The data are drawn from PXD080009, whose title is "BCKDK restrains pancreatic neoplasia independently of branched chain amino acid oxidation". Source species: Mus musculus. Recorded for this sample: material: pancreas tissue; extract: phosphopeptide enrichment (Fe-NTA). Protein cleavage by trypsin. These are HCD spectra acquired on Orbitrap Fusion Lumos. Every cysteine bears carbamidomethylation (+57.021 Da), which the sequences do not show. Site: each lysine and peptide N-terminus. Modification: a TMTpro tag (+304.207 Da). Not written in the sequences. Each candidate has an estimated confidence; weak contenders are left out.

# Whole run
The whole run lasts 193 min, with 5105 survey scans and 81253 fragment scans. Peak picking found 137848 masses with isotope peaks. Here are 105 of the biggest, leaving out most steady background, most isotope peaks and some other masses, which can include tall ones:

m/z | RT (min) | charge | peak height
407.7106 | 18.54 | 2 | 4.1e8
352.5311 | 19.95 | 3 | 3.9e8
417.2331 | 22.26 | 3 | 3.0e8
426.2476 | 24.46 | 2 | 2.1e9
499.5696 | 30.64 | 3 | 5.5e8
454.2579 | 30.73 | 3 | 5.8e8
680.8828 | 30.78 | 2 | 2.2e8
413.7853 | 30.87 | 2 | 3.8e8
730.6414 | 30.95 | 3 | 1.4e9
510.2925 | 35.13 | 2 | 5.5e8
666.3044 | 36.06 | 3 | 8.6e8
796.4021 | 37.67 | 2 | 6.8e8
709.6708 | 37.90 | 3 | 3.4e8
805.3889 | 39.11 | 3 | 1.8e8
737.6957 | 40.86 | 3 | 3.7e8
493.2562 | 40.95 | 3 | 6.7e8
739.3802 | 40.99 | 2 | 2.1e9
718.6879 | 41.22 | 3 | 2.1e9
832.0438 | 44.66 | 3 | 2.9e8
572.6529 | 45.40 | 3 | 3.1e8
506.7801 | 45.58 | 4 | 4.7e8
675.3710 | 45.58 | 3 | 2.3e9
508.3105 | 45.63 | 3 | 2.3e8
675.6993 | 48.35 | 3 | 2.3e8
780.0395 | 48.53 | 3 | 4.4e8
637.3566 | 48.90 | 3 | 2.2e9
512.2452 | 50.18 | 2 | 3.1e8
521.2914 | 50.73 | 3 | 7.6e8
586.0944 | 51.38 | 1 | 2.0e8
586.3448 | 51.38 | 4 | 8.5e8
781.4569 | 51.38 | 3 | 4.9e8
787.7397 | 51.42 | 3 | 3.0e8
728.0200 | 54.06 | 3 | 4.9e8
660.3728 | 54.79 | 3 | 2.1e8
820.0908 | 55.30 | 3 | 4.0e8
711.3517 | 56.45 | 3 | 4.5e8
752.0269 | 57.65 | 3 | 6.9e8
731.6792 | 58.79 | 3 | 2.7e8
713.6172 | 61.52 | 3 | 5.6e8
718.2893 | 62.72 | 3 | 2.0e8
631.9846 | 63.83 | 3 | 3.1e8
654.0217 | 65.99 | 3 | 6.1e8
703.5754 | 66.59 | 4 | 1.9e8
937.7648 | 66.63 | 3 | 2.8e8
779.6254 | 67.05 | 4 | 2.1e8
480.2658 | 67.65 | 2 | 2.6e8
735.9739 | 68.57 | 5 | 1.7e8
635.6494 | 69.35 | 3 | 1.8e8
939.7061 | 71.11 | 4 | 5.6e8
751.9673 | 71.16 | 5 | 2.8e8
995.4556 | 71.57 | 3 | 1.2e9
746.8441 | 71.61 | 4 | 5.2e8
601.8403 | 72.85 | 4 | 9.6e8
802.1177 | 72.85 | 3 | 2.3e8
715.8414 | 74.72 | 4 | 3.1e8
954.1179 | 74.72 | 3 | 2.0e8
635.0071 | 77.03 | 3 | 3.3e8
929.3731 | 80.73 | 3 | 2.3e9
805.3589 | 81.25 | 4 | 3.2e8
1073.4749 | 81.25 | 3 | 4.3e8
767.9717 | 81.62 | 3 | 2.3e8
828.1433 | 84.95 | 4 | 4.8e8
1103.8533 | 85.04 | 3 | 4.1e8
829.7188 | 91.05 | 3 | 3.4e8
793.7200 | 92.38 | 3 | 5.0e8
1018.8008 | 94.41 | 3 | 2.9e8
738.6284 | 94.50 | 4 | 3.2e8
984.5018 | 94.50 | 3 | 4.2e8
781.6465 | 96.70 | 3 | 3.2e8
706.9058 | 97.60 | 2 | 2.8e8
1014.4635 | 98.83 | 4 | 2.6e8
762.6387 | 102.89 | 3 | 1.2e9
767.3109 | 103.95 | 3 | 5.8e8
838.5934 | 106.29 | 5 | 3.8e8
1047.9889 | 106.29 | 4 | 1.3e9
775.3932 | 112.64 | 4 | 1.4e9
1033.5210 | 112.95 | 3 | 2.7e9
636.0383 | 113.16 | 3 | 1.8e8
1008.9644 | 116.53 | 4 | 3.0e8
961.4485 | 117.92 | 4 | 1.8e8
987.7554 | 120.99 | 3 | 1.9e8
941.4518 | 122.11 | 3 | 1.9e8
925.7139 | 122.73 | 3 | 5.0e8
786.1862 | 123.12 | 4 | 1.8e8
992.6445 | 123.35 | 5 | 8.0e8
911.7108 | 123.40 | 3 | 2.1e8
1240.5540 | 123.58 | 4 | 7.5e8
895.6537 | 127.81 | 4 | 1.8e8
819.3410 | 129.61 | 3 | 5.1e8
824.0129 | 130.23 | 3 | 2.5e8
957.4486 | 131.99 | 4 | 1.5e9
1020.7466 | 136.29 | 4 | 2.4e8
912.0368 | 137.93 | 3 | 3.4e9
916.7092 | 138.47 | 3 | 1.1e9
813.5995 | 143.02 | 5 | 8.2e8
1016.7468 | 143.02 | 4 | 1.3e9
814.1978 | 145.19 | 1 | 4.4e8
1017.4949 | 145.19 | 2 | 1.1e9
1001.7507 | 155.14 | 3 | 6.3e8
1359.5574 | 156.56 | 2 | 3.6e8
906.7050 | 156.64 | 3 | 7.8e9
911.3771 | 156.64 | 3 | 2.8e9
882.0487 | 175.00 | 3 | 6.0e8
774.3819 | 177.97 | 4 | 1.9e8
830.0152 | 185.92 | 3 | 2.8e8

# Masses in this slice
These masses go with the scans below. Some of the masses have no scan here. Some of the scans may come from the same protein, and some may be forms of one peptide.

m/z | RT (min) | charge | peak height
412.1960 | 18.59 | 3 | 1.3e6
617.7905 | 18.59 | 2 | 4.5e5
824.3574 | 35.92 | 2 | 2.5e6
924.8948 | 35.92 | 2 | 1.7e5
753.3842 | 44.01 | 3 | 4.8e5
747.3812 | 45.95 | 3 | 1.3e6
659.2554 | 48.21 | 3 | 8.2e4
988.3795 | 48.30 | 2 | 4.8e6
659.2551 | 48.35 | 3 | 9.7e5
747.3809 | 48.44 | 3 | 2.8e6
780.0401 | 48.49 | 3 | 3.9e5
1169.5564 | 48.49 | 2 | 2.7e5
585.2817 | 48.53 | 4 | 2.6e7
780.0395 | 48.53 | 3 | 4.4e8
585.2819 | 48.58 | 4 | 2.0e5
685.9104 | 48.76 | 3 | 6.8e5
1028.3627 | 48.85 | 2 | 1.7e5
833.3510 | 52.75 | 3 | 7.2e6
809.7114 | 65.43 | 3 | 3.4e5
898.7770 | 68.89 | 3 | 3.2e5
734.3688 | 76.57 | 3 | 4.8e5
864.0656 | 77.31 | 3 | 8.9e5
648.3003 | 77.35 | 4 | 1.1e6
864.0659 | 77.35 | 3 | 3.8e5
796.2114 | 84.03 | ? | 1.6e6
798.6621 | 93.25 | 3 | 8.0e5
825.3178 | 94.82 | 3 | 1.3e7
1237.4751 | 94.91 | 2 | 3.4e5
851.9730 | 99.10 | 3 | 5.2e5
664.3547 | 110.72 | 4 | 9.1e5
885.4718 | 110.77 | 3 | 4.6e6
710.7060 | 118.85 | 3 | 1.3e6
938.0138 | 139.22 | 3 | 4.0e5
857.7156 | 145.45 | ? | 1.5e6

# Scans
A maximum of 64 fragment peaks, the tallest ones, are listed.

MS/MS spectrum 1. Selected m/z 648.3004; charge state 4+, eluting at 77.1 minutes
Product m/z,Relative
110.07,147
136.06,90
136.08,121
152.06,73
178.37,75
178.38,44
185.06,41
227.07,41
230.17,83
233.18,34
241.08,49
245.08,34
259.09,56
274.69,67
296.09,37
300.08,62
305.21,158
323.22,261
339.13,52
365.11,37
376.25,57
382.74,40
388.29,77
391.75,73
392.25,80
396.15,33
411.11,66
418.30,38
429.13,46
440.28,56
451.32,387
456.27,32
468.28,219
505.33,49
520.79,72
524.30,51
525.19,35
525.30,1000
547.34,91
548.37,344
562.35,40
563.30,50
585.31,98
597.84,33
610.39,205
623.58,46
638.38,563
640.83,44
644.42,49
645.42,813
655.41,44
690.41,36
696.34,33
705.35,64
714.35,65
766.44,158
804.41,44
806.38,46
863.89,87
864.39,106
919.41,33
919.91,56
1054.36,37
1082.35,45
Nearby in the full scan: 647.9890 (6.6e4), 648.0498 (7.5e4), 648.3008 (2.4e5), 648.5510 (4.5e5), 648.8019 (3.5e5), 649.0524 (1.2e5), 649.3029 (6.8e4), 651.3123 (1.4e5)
Rank 1: YGLQDS(ph)DEEEEEHPPK (prob. 99%)
Matched peaks: immonium H = 110.07; immonium Y = 136.08; internal DE-H2O = 227.07; internal EE-H2O = 241.08; internal DE = 245.08; internal EE = 259.09; y2++ = 274.69; tag ion = 305.21; y3++ = 323.22; y4++ = 391.75; internal EEH = 396.15; a1 = 440.28; y1 = 451.32; y5++ = 456.27; b1 = 468.28; y6++ = 520.79; internal EEEH = 525.19; b2 = 525.30; y2 = 548.37; y7++ = 585.31; a3 = 610.39; b3 = 638.38; y8-H2O++ = 640.83; y3 = 645.42; y9-H2O++ = 705.35; y9++ = 714.35; b4 = 766.44; y11-H3PO4++ = 806.38; y12-H3PO4++ = 863.89; y12-H3PO4++ M+1 = 864.39

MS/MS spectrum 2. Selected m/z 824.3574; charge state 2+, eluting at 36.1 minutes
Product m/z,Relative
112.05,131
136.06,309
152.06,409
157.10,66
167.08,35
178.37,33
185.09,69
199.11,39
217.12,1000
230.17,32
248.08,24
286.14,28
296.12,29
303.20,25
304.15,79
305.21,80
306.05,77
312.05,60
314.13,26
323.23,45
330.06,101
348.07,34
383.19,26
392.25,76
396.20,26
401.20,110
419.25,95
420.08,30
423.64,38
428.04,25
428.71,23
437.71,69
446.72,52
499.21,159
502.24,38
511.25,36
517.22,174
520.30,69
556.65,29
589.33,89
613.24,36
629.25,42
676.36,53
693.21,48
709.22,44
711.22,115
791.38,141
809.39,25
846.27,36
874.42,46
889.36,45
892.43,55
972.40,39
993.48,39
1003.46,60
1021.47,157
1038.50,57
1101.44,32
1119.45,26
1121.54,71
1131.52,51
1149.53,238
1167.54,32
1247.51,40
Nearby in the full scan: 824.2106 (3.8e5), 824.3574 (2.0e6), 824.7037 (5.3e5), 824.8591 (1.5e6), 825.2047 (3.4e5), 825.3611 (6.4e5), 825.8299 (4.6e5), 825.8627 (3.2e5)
Rank 1: SQS(ph)SDTEQPSPT (prob. 75%); SQSS(ph)DTEQPSPT (prob. 20%)
Positional isomers that this scan does not fully resolve.
Matched peaks (best match): internal PS-CO = 157.10; internal PS-H2O = 167.08; internal PS = 185.09; y2-H2O = 199.11; y2 = 217.12; y3-H2O = 286.14; y3 = 304.15; tag ion = 305.21; y4-H2O = 383.19; b1 = 392.25; y4 = 401.20; y5-H2O = 511.25; b2 = 520.30; b3-H3PO4 = 589.33; b4-H3PO4 = 676.36; b5-H3PO4 = 791.38; b5 = 889.36; b6-H3PO4 = 892.43; b6-H2O = 972.40; b7-H3PO4 = 1021.47; b7-H2O = 1101.44; b7 = 1119.45; b8-H3PO4 = 1149.53; b8 = 1247.51

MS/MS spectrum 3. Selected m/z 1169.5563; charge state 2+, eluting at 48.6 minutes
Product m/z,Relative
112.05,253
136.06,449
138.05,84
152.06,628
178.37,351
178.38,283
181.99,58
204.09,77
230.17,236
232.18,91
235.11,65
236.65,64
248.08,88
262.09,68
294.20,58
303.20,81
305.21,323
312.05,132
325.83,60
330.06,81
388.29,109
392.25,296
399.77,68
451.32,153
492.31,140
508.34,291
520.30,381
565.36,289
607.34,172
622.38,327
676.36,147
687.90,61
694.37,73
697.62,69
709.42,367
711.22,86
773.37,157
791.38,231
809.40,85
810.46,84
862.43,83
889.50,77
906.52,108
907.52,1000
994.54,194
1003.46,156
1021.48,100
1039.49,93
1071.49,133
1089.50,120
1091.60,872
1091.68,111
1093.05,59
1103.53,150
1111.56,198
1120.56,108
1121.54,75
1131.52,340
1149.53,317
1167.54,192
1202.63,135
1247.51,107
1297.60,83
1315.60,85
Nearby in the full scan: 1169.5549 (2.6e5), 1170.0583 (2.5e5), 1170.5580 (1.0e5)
Rank 1: SQSSDT(ph)EQPSPTSGGGK (prob. 95%)
Matched peaks: tag ion = 305.21; b1 = 392.25; y1 = 451.32; a2 = 492.31; y2 = 508.34; b2 = 520.30; y3 = 565.36; b3 = 607.34; y4 = 622.38; b4-H2O = 676.36; b4 = 694.37; y5 = 709.42; b5-H2O = 791.38; b5 = 809.40; y6 = 810.46; y7-H2O = 889.50; y7 = 907.52; y8 = 994.54; b7-H3PO4 = 1021.48; y9 = 1091.60; precursor-H3PO4++ = 1120.56; b8-H3PO4 = 1149.53; y10-NH3 = 1202.63; b8 = 1247.51

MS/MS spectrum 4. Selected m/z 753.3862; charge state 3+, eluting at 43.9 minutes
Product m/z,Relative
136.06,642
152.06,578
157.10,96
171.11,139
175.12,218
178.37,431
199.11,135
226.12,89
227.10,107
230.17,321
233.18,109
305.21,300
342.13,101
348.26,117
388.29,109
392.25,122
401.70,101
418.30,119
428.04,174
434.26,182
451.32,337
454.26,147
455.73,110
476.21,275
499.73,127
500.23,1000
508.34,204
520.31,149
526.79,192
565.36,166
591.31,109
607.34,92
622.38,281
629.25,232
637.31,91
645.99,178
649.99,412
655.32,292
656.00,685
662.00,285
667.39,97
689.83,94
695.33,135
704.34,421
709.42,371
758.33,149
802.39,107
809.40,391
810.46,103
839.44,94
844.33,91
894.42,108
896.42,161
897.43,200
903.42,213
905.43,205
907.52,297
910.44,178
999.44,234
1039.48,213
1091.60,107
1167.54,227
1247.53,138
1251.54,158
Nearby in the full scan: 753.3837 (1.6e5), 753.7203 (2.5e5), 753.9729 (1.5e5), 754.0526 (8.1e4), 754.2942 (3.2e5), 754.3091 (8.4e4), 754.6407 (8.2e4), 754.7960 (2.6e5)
Against scan 3, the neutral mass is about 79.96 Da lighter. The peaks in common include scan 3's y1, y2, y3, y4, y5, y6, y7 and y9. Moved by the same mass: scan 3's b8 to 1167.54.
Rank 1: SQSSDTEQPSPTSGGGK (prob. 99%)
Matched peaks: tag ion = 305.21; b1 = 392.25; y1 = 451.32; y7++ = 454.26; y2 = 508.34; b2 = 520.31; y3 = 565.36; b3 = 607.34; y4 = 622.38; y5 = 709.42; b5 = 809.40; y6 = 810.46; y7 = 907.52; b6 = 910.44; b7 = 1039.48; y9 = 1091.60; b8 = 1167.54

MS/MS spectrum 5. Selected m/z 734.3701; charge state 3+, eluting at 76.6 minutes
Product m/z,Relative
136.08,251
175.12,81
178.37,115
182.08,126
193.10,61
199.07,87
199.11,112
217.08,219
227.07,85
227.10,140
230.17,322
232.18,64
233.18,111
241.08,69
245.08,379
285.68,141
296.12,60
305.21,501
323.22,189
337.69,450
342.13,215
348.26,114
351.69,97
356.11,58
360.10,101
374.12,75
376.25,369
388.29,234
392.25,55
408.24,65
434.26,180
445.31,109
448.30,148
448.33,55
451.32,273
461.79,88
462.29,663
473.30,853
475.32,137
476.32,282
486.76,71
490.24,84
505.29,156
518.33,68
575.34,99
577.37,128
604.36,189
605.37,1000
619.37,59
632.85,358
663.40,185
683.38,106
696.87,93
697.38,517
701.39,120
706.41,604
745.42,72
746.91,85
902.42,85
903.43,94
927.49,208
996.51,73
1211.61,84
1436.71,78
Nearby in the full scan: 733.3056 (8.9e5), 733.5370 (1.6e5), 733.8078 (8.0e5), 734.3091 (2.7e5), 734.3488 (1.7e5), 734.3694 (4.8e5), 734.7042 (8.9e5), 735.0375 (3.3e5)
Rank 1: PAPPPQSQS(ph)PEVEQLGR (prob. 75%); PAPPPQS(ph)QSPEVEQLGR (prob. 10%)
Positional isomers that this scan does not fully resolve.
Matched peaks (best match): y1 = 175.12; tag ion = 305.21; a2 = 445.31; b2 = 473.30; y6-H2O = 683.38; y6 = 701.39; y8 = 927.49; y9-H3PO4 = 996.51; y11-H3PO4 = 1211.61; y13-H3PO4 = 1436.71

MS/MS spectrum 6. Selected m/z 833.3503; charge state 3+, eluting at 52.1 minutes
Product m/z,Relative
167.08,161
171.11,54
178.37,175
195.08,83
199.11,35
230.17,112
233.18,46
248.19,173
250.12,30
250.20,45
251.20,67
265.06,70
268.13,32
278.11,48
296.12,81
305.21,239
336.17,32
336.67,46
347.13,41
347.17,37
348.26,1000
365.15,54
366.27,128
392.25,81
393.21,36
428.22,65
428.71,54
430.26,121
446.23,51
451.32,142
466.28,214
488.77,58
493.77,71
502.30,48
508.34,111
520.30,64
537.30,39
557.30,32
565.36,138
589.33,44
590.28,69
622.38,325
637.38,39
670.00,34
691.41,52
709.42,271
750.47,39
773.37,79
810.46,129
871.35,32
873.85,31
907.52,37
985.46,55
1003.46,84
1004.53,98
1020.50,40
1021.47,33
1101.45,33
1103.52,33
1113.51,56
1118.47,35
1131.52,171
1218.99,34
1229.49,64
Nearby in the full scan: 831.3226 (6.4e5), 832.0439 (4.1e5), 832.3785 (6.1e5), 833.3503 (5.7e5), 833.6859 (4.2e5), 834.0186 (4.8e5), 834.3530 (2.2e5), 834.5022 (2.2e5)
Against scan 3, this peptide measures about 159.93 Da heavier. Shared peaks include that scan's b2, y1, y2, y3, y4, y5, y6 and y7.
Rank 1: SQS(ph)S(ph)DTEQPS(ph)PTSGGGK (prob. 80%); SQS(ph)SDT(ph)EQPS(ph)PTSGGGK (prob. 10%)
Positional isomers that this scan does not fully resolve.
Matched peaks (best match): tag ion = 305.21; b1 = 392.25; y1 = 451.32; y8-H3PO4++ = 488.77; b2-H2O = 502.30; y2 = 508.34; b2 = 520.30; y9-H3PO4++ = 537.30; y3 = 565.36; b3-H3PO4 = 589.33; y4 = 622.38; y5-H2O = 691.41; y5 = 709.42; y6 = 810.46; b5-H3PO4 = 871.35; y7 = 907.52; b7-H3PO4 = 1101.45; b8-H3PO4 = 1229.49

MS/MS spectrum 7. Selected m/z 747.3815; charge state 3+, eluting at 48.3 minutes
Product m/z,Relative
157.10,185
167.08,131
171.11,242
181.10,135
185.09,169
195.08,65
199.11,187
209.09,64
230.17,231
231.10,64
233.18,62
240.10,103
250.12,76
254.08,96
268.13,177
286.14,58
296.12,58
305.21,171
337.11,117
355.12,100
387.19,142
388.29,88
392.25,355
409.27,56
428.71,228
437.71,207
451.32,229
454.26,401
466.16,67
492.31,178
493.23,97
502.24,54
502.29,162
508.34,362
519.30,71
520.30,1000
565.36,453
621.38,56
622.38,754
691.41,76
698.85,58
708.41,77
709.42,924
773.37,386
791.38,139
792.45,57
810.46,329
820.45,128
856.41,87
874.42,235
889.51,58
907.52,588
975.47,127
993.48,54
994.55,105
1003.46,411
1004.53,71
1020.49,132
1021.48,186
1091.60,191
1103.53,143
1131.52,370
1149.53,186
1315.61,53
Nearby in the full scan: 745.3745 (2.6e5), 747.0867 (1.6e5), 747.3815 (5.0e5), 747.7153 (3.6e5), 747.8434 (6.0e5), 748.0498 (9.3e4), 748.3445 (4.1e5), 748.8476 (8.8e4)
Rank 1: SQS(-h2o)SDTEQPSPTSGGGK (prob. 45%); SQSS(-h2o)DTEQPSPTSGGGK (prob. 40%)
Positional isomers that this scan does not fully resolve.
Matched peaks (best match): internal PS-CO = 157.10; internal PS-H2O = 167.08; internal PT-CO = 171.11; internal PT-H2O = 181.10; internal PS = 185.09; internal PT = 199.11; internal TE = 231.10; internal SPT-H2O = 268.13; internal SPT = 286.14; tag ion = 305.21; b1 = 392.25; y1 = 451.32; y7++ = 454.26; a2 = 492.31; b2-H2O = 502.29; y2 = 508.34; b2 = 520.30; y3 = 565.36; y4 = 622.38; y5-H2O = 691.41; y5 = 709.42; b5-H2O = 773.37; b5 = 791.38; y6-H2O = 792.45; y6 = 810.46; b6-H2O = 874.42; y7-H2O = 889.51; y7 = 907.52; a7 = 993.48; y8 = 994.55; b7-H2O = 1003.46; b7 = 1021.48; y9 = 1091.60; b8-H2O = 1131.52; b8 = 1149.53; b10-H2O = 1315.61

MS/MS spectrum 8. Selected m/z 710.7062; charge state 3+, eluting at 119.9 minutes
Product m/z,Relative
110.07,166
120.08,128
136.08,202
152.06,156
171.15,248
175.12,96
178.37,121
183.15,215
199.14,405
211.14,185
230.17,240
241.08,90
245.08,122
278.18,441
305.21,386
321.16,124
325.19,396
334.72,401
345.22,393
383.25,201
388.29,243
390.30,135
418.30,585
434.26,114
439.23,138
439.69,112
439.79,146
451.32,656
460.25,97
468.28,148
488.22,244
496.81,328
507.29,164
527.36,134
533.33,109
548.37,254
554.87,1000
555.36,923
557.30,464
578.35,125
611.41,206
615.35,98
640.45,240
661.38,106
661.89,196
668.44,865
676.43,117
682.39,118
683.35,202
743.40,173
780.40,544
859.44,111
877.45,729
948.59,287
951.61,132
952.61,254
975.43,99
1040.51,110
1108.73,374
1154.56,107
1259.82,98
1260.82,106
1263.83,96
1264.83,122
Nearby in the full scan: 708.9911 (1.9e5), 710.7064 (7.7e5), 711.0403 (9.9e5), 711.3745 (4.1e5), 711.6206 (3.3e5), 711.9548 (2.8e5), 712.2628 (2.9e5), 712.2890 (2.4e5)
Rank 1: IHLPLNYPPGS(ph)PDLGR (prob. 99%)
Matched peaks: immonium H = 110.07; immonium Y = 136.08; y1 = 175.12; internal LP-CO = 183.15; internal LP = 211.14; b2++ = 278.18; tag ion = 305.21; internal PLN = 325.19; b3++ = 334.72; y3 = 345.22; b4++ = 383.25; a1 = 390.30; b1 = 418.30; y9-H3PO4++ = 439.23; y8++ = 439.69; b5++ = 439.79; y4 = 460.25; y9++ = 488.22; b6++ = 496.81; a2 = 527.36; b2 = 555.36; y5 = 557.30; b7++ = 578.35; a3 = 640.45; b3 = 668.44; y7-H3PO4 = 683.35; y8-H3PO4 = 780.40; y9-H3PO4 = 877.45; y9 = 975.43; y10-H3PO4 = 1040.51; y11-H3PO4 = 1154.56

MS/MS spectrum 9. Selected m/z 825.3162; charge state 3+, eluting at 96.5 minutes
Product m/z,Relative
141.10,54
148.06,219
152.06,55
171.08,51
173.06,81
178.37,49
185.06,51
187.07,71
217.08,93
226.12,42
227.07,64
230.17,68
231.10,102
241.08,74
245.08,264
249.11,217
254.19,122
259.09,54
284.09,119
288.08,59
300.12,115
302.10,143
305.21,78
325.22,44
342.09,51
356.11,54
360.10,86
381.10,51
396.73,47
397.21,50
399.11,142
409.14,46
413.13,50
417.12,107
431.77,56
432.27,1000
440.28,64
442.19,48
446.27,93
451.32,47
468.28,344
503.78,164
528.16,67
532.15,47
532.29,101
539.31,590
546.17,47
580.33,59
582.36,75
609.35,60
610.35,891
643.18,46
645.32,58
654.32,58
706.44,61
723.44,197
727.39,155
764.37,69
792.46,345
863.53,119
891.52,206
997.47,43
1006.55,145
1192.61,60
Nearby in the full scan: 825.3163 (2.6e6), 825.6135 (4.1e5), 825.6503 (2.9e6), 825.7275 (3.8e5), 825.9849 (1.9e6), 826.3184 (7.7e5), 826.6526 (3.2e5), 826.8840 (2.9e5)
Rank 1: YAALS(ph)VDGEDEDEGDDCTE (prob. 99%)
Matched peaks: y1 = 148.06; internal DG = 173.06; internal GE = 187.07; internal ED-CO = 217.08; internal ED-H2O = 227.07; y2-H2O = 231.10; internal ED = 245.08; y2 = 249.11; internal DGE-H2O = 284.09; internal GDD = 288.08; internal DGE = 302.10; tag ion = 305.21; internal DED-H2O = 342.09; internal DED = 360.10; y3 = 409.14; internal DGED = 417.12; a1 = 440.28; b1 = 468.28; b2 = 539.31; a3 = 582.36; b3 = 610.35; b4 = 723.44; b5-H3PO4 = 792.46; b6-H3PO4 = 891.52; b7-H3PO4 = 1006.55; b9-H3PO4 = 1192.61

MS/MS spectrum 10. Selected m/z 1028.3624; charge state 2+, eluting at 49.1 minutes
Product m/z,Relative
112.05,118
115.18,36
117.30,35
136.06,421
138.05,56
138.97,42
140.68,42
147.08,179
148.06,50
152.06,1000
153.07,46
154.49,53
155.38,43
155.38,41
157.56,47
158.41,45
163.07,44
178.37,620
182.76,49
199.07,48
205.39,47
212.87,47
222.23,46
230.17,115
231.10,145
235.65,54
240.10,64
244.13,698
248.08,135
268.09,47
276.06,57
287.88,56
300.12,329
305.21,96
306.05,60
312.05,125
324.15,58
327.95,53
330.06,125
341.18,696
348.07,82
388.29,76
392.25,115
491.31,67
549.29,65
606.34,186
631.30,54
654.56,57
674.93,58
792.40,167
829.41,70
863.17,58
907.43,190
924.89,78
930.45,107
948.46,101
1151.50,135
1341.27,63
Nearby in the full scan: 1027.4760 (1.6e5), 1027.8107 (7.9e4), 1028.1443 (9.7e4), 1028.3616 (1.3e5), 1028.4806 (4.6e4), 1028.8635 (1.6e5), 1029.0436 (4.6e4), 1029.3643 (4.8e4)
Rank 1: SVDGEDEDEGDDCT(ph)E (prob. 90%)
Matched peaks: y1 = 148.06; y2-H3PO4 = 231.10; tag ion = 305.21; b1 = 392.25; b2 = 491.31; b3 = 606.34; b5 = 792.40; b6 = 907.43; b8 = 1151.50

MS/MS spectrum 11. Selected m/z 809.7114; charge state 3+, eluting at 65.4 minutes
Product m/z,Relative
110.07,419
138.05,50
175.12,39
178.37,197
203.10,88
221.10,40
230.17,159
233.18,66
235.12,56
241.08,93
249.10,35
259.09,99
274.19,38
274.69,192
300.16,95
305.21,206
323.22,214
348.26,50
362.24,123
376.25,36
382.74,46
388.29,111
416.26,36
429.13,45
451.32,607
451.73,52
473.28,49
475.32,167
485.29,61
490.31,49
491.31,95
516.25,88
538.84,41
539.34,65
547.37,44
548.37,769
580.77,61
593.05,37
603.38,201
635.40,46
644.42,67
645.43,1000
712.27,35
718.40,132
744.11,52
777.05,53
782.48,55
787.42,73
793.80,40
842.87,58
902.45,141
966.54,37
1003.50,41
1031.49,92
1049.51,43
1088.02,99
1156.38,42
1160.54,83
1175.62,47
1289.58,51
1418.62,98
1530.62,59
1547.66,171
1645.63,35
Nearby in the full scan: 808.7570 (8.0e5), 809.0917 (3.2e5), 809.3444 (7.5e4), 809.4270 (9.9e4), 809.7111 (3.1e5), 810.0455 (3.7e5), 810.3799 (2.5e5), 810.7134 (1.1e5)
Compared with scan 1, the neutral mass is about 163.06 Da lighter. The peaks in common include that scan's y1, y2, y2++, y3 and y3++. Shifted by that mass: scan 1's b2 to 362.24 (b1 here), b3 to 475.32 (b2 here), b4 to 603.38 (b3 here).
Rank 1: GLQDS(ph)DEEEEEHPPK (prob. 99%)
Matched peaks: immonium H = 110.07; internal HP = 235.12; internal EE-H2O = 241.08; internal EE = 259.09; y2++ = 274.69; tag ion = 305.21; y3++ = 323.22; b1 = 362.24; y1 = 451.32; b2 = 475.32; y2 = 548.37; b3 = 603.38; y3 = 645.43; b4 = 718.40; precursor-H3PO4+++ = 777.05; y4 = 782.48; b5-H3PO4 = 787.42; b12-H3PO4++ = 842.87; b6-H3PO4 = 902.45; b7-H3PO4 = 1031.49; b8-H3PO4 = 1160.54; b9-H3PO4 = 1289.58; b10-H3PO4 = 1418.62; b11-H3PO4 = 1547.66; b11 = 1645.63

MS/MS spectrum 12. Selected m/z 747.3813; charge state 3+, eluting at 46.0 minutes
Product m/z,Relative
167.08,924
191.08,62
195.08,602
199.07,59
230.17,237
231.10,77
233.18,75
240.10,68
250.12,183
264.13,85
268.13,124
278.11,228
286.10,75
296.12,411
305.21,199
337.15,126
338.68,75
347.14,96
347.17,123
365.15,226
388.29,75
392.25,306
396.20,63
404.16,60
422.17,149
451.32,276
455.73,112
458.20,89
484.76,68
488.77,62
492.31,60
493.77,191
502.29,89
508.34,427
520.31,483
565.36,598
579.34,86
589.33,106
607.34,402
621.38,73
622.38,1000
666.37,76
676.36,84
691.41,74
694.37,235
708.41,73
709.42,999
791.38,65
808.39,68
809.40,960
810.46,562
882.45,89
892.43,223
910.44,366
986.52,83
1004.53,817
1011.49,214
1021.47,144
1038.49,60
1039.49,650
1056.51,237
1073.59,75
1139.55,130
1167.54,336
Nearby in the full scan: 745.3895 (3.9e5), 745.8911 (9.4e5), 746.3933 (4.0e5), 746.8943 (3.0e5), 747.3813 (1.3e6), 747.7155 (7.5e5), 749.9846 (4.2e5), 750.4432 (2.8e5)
Rank 1: no confident match

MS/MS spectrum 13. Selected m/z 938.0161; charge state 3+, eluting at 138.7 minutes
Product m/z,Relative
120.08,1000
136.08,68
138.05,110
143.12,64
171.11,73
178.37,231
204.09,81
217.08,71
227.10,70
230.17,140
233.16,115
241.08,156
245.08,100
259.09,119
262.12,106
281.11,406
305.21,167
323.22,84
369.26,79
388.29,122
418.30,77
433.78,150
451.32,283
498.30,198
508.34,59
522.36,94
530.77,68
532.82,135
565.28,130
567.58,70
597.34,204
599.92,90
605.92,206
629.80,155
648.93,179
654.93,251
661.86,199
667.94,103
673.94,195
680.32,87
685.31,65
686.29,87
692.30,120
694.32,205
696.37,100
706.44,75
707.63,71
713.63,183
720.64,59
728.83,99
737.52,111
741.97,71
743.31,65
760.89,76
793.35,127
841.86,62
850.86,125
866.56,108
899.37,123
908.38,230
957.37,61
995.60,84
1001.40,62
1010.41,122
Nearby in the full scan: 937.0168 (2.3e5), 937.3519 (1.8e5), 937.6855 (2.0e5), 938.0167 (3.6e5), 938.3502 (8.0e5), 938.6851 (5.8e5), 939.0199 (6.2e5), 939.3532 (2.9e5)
Rank 1: ECS(ph)DS(ph)SDSEDGSEDTASDLSVR (prob. 10%); ECS(ph)DSS(ph)DSEDGSEDTASDLSVR (prob. 10%); ECS(ph)DSSDS(ph)EDGSEDTASDLSVR (prob. 5%)
Positional isomers that this scan does not fully resolve.
Matched peaks (best match): tag ion = 305.21; y16++ = 841.86

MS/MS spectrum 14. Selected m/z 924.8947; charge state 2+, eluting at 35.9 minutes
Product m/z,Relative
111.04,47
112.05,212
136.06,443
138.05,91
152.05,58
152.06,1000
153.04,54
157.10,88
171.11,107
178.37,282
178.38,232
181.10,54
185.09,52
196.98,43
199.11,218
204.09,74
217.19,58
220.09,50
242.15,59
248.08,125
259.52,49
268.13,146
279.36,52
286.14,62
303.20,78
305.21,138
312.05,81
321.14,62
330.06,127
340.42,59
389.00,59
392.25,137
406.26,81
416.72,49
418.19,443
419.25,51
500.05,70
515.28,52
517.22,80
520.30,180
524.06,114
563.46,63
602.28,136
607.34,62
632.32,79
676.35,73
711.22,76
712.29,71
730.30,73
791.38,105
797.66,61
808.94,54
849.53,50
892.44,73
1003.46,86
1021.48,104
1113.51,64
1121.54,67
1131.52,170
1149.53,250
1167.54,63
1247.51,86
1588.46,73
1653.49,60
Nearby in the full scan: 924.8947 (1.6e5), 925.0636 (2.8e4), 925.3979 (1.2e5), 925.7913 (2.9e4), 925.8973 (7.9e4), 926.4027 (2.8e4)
Rank 1: SQSS(ph)DTEQPSPTSGG (prob. 50%); SQSSDT(ph)EQPSPTSGG (prob. 45%)
Positional isomers that this scan does not fully resolve.
Matched peaks (best match): y3 = 220.09; internal SPT-H2O = 268.13; internal SPT = 286.14; tag ion = 305.21; y4 = 321.14; b1 = 392.25; y5 = 418.19; b2 = 520.30; y7 = 602.28; b3 = 607.34; b4-H3PO4 = 676.35; b5-H3PO4 = 791.38; b6-H3PO4 = 892.44; b7-H3PO4 = 1021.48; b8-H3PO4 = 1149.53; b8 = 1247.51

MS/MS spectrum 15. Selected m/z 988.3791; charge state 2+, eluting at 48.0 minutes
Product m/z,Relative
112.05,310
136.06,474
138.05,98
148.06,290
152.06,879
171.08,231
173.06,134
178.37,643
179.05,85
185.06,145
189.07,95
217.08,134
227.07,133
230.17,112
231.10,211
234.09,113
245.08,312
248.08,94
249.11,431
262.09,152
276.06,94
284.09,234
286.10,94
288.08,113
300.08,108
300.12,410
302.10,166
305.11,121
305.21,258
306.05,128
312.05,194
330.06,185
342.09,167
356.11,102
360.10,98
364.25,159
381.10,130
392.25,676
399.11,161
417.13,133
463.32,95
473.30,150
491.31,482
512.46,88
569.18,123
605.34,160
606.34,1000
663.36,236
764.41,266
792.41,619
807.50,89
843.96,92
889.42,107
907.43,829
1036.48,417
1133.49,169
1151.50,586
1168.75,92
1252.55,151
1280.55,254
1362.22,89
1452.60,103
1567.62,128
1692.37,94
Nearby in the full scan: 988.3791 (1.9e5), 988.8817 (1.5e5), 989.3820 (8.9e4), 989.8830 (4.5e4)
Compared with scan 10, this peptide measures about 79.97 Da lighter. Shared peaks include scan 10's b1, b2, b3, b5, b6, b8 and y1.
Rank 1: SVDGEDEDEGDDCTE (prob. 99%)
Matched peaks: y1 = 148.06; internal DG = 173.06; internal ED-CO = 217.08; internal ED-H2O = 227.07; y2-H2O = 231.10; internal CT-CO = 234.09; internal ED = 245.08; y2 = 249.11; internal CT = 262.09; internal DC = 276.06; internal DGE-H2O = 284.09; internal GDD = 288.08; internal DGE = 302.10; tag ion = 305.21; internal DED-H2O = 342.09; internal DED = 360.10; a1 = 364.25; b1 = 392.25; internal DGED = 417.13; a2 = 463.32; b2-H2O = 473.30; b2 = 491.31; b3 = 606.34; b4 = 663.36; a5 = 764.41; b5 = 792.41; b6-H2O = 889.42; b6 = 907.43; b7 = 1036.48; b8-H2O = 1133.49; b8 = 1151.50; a9 = 1252.55; b9 = 1280.55; b11 = 1452.60; b12 = 1567.62

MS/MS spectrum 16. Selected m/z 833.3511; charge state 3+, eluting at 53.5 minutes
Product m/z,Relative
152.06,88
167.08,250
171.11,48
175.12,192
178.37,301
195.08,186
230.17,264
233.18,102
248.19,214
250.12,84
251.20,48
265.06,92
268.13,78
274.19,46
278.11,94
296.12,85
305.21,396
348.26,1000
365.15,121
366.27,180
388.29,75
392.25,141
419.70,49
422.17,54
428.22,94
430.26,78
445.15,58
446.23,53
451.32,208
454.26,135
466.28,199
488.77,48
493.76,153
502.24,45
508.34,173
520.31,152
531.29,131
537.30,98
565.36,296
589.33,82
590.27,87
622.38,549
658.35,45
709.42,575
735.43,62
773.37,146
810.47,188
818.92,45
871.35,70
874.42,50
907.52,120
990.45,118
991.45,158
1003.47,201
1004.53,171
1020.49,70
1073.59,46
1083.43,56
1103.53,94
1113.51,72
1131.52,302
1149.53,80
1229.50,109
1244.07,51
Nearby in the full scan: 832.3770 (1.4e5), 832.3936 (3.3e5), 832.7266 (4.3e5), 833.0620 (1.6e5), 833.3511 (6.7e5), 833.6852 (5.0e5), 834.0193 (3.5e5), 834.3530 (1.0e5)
Relative to scan 3, the neutral mass is about 159.93 Da heavier. Recurring here: scan 3's b2, y1, y2, y3, y4, y5, y6 and y7.
Rank 1: SQS(ph)S(ph)DTEQPS(ph)PTSGGGK (prob. 75%); SQS(ph)SDT(ph)EQPS(ph)PTSGGGK (prob. 15%); SQSS(ph)DT(ph)EQPS(ph)PTSGGGK (prob. 5%)
Positional isomers that this scan does not fully resolve.
Matched peaks (best match): tag ion = 305.21; b1 = 392.25; y1 = 451.32; y7++ = 454.26; y8-H3PO4++ = 488.77; y2 = 508.34; b2 = 520.31; y9-H3PO4++ = 537.30; y3 = 565.36; b3-H3PO4 = 589.33; y4 = 622.38; y5 = 709.42; y6 = 810.47; b5-H3PO4 = 871.35; y7 = 907.52; y9-H3PO4 = 1073.59; b8-H3PO4 = 1229.50

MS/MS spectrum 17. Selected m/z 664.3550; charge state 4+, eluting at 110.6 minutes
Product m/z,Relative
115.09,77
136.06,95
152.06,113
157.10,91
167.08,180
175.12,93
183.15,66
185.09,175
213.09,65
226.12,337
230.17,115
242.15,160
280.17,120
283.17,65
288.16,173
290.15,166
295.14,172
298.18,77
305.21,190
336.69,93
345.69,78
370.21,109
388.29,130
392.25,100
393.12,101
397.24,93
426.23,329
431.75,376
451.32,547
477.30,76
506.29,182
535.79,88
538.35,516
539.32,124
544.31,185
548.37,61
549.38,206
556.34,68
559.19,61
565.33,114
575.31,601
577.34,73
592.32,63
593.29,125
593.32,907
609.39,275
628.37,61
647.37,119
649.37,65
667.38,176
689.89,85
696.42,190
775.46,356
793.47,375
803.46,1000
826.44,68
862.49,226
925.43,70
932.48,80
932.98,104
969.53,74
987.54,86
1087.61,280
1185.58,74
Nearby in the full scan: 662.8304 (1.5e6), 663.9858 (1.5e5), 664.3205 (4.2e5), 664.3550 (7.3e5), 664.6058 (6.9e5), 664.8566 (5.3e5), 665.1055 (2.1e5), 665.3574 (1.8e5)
Rank 1: SNSPLPSIQLQPQS(ph)PSASK (prob. 99%)
Matched peaks: internal SP-CO = 157.10; internal SP-H2O = 167.08; internal SP = 185.09; internal QP = 226.12; internal IQ = 242.15; internal SPL-H2O = 280.17; internal SPL = 298.18; tag ion = 305.21; internal QLQ = 370.21; b1 = 392.25; internal PQS(ph) = 393.12; y5++ = 397.24; internal PSIQ = 426.23; y6-H3PO4++ = 431.75; y1 = 451.32; b2 = 506.29; y2 = 538.35; internal PSIQL = 539.32; y8-H3PO4++ = 544.31; a3 = 565.33; b3-H2O = 575.31; y8++ = 593.29; b3 = 593.32; y3 = 609.39; internal PSIQLQ = 667.38; y4 = 696.42; y5-H2O = 775.46; y5 = 793.47; b5 = 803.46; y6-H3PO4 = 862.49; b7-H2O = 969.53; b7 = 987.54; y8-H3PO4 = 1087.61; y8 = 1185.58

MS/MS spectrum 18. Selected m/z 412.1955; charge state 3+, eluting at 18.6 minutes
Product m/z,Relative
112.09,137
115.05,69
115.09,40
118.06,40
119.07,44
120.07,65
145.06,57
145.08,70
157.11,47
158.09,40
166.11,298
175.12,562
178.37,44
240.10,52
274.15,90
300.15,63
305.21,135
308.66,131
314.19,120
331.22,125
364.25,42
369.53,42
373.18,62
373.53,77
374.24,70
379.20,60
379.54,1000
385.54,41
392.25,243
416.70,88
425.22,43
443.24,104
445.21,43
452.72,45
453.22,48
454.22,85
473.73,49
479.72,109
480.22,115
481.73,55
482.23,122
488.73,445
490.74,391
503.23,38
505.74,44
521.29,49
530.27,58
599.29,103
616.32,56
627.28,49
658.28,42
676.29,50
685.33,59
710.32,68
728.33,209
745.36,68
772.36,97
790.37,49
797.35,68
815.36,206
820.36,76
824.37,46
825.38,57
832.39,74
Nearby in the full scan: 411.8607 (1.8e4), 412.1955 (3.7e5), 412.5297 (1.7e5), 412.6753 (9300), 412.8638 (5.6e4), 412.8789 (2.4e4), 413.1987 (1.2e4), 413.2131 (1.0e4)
Rank 1: SES(ph)SERR (prob. 95%)
Matched peaks: immonium R-NH3 = 112.09; y1-H2O = 157.11; y1-NH3 = 158.09; y2++ = 166.11; y1 = 175.12; y4++ = 274.15; tag ion = 305.21; y5-H3PO4++ = 308.66; y2-NH3 = 314.19; y2 = 331.22; a1 = 364.25; y6-H3PO4++ = 373.18; precursor-H3PO4+++ = 379.54; b1 = 392.25; y3-NH3 = 443.24; b2 = 521.29; y4-NH3 = 530.27; y5-H3PO4 = 616.32; y6-H3PO4 = 745.36

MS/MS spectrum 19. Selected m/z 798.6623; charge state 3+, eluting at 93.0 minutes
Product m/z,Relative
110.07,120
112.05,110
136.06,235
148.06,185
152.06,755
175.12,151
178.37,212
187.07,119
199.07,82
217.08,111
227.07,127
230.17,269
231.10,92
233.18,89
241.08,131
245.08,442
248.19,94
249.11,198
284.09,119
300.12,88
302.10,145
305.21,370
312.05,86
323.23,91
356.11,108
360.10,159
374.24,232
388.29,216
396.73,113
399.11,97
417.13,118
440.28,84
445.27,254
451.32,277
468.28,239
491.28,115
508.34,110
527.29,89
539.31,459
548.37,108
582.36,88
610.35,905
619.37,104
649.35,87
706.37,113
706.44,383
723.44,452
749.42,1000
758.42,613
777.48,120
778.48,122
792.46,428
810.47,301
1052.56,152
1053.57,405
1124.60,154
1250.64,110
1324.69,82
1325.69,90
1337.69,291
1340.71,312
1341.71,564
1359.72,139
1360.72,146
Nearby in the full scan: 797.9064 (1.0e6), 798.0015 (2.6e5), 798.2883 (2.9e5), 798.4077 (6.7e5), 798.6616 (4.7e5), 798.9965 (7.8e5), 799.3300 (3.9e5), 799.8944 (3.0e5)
Compared with scan 9, the neutral mass is about 79.96 Da lighter. Shared peaks include scan 9's b1, b2, b3, b4, y1 and y2.
Rank 1: YAALSVDGEDEDEGDDCTE (prob. 90%)
Matched peaks: y1 = 148.06; y2-H2O = 231.10; y2 = 249.11; internal DGE-H2O = 284.09; internal DGE = 302.10; tag ion = 305.21; internal DED = 360.10; internal DGED = 417.13; a1 = 440.28; b1 = 468.28; b2 = 539.31; a3 = 582.36; b3 = 610.35; b4 = 723.44; b5-H2O = 792.46; b5 = 810.47

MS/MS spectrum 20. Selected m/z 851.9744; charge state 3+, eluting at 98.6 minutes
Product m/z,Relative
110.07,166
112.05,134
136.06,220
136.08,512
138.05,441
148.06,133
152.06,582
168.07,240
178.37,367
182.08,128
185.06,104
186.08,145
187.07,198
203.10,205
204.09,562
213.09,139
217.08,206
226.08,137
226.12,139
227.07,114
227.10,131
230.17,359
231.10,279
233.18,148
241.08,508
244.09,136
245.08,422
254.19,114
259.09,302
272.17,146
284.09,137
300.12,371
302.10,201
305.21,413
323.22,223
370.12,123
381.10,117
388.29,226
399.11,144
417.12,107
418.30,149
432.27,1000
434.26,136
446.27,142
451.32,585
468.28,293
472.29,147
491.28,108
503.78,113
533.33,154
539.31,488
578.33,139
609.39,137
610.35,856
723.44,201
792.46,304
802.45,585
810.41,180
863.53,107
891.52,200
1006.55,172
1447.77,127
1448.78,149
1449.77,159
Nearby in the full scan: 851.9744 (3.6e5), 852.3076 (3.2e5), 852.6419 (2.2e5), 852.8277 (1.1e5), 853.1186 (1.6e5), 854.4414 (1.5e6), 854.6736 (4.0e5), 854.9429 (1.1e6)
Against scan 9, this peptide measures about 79.97 Da heavier. Recurring here: that scan's b1, b2, b3, b4 and y1.
Rank 1: YAALS(ph)VDGEDEDEGDDCT(ph)E (prob. 99%)
Matched peaks: immonium Y = 136.08; y1 = 148.06; y2-H3PO4 = 231.10; internal DGE-H2O = 284.09; internal DGE = 302.10; tag ion = 305.21; internal DGED = 417.12; b1 = 468.28; b2 = 539.31; b3 = 610.35; b4 = 723.44; b5-H3PO4 = 792.46; b6-H3PO4 = 891.52; b7-H3PO4 = 1006.55

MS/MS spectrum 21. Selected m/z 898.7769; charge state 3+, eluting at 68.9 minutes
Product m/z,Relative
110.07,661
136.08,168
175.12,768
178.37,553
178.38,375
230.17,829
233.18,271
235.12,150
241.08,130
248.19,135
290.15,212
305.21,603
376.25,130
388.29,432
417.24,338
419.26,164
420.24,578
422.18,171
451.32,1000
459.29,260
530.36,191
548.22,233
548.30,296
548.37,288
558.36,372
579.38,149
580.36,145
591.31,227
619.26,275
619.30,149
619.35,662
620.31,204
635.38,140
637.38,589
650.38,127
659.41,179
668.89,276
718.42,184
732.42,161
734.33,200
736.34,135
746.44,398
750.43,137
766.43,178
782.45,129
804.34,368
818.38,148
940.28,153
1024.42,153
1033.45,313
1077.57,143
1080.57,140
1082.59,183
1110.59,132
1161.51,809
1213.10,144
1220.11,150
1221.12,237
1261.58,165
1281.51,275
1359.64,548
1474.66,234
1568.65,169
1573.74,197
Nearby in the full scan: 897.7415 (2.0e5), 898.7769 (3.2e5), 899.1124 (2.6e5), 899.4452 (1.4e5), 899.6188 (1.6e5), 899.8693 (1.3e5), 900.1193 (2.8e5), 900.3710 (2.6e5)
Rank 1: DGNKVDVVGATQGQAGS(ph)CSR (prob. 85%); DGNKVDVVGATQGQAGSCS(ph)R (prob. 10%)
Positional isomers that this scan does not fully resolve.
Matched peaks (best match): y1 = 175.12; tag ion = 305.21; b1 = 420.24; y3 = 422.18; y5-H3PO4 = 548.22; b3 = 591.31; y6-H3PO4 = 619.26; b6++ = 619.35; b7++ = 668.89; b8++ = 718.42; b10++ = 782.45; y8-H3PO4 = 804.34; y10-H3PO4 = 1033.45; y12-H3PO4 = 1161.51; y14-H3PO4 = 1359.64; y15-H3PO4 = 1474.66; y16-H3PO4 = 1573.74

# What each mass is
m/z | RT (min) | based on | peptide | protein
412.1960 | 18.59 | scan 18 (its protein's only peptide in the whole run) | SES(ph)SERR | Rbm27 (rests on one peptide)
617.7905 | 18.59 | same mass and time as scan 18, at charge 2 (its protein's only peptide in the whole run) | SES(ph)SERR | Rbm27 (rests on one peptide)
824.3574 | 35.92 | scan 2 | SQS(ph)SDTEQPSPT (site uncertain) | Eif4b
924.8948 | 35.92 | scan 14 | SQSS(ph)DTEQPSPTSGG (site uncertain) | Eif4b
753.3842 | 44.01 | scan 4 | SQSSDTEQPSPTSGGGK | Eif4b
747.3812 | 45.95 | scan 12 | unassigned | -
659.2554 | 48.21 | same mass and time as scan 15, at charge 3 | SVDGEDEDEGDDCTE | Eif4b
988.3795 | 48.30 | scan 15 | SVDGEDEDEGDDCTE | Eif4b
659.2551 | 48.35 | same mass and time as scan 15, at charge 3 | SVDGEDEDEGDDCTE | Eif4b
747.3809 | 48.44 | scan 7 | SQS(-h2o)SDTEQPSPTSGGGK (site uncertain) | Eif4b
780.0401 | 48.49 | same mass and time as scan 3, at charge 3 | SQSSDT(ph)EQPSPTSGGGK | Eif4b
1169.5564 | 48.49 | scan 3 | SQSSDT(ph)EQPSPTSGGGK | Eif4b
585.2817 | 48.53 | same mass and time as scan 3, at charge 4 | SQSSDT(ph)EQPSPTSGGGK | Eif4b
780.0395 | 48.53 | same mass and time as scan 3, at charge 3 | SQSSDT(ph)EQPSPTSGGGK | Eif4b
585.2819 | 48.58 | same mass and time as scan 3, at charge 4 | SQSSDT(ph)EQPSPTSGGGK | Eif4b
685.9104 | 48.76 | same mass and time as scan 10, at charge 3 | SVDGEDEDEGDDCT(ph)E | Eif4b
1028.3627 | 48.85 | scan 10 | SVDGEDEDEGDDCT(ph)E | Eif4b
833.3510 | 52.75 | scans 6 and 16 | SQS(ph)S(ph)DTEQPS(ph)PTSGGGK (site uncertain) | Eif4b
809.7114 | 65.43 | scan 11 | GLQDS(ph)DEEEEEHPPK | Nup98
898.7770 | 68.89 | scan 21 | DGNKVDVVGATQGQAGS(ph)CSR (site uncertain) | Eif4b
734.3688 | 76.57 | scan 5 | PAPPPQSQS(ph)PEVEQLGR (site uncertain) | Nup98
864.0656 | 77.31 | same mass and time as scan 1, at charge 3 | YGLQDS(ph)DEEEEEHPPK | Nup98
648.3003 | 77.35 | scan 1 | YGLQDS(ph)DEEEEEHPPK | Nup98
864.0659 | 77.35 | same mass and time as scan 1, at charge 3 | YGLQDS(ph)DEEEEEHPPK | Nup98
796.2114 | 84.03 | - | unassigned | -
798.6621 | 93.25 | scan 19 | YAALSVDGEDEDEGDDCTE | Eif4b
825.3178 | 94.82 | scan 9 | YAALS(ph)VDGEDEDEGDDCTE | Eif4b
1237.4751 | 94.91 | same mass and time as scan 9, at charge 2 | YAALS(ph)VDGEDEDEGDDCTE | Eif4b
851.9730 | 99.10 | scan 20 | YAALS(ph)VDGEDEDEGDDCT(ph)E | Eif4b
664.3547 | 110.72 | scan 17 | SNSPLPSIQLQPQS(ph)PSASK | Pcdh1
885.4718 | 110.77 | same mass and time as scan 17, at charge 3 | SNSPLPSIQLQPQS(ph)PSASK | Pcdh1
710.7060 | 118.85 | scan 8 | IHLPLNYPPGS(ph)PDLGR | Pcdh1
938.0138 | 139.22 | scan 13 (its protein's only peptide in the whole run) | ECS(ph)DS(ph)SDSEDGSEDTASDLSVR (only a guess) | Eva1a, if the peptide is right (rests on one peptide)
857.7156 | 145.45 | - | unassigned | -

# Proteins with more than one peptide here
- Scans 1, 5 and 11: 3 peptides of Nuclear pore complex protein Nup98-Nup96 (Nup98, Q6PFD9). These scans cover residues 883-898 and 926-942 of its 1816 residues.
- Scans 2, 3, 4, 6, 7, 9, 10, 14, 15, 16, 19, 20 and 21: 6 peptides of Eukaryotic translation initiation factor 4B (Eif4b, Q8BGD9). These scans cover residues 495-511, 526-545 and 593-611 of its 611 residues.
- Scans 8 and 17: 2 peptides of Protocadherin 1 (Pcdh1, F7BJK1). These scans cover residues 791-806 and 810-828 of its 1077 residues.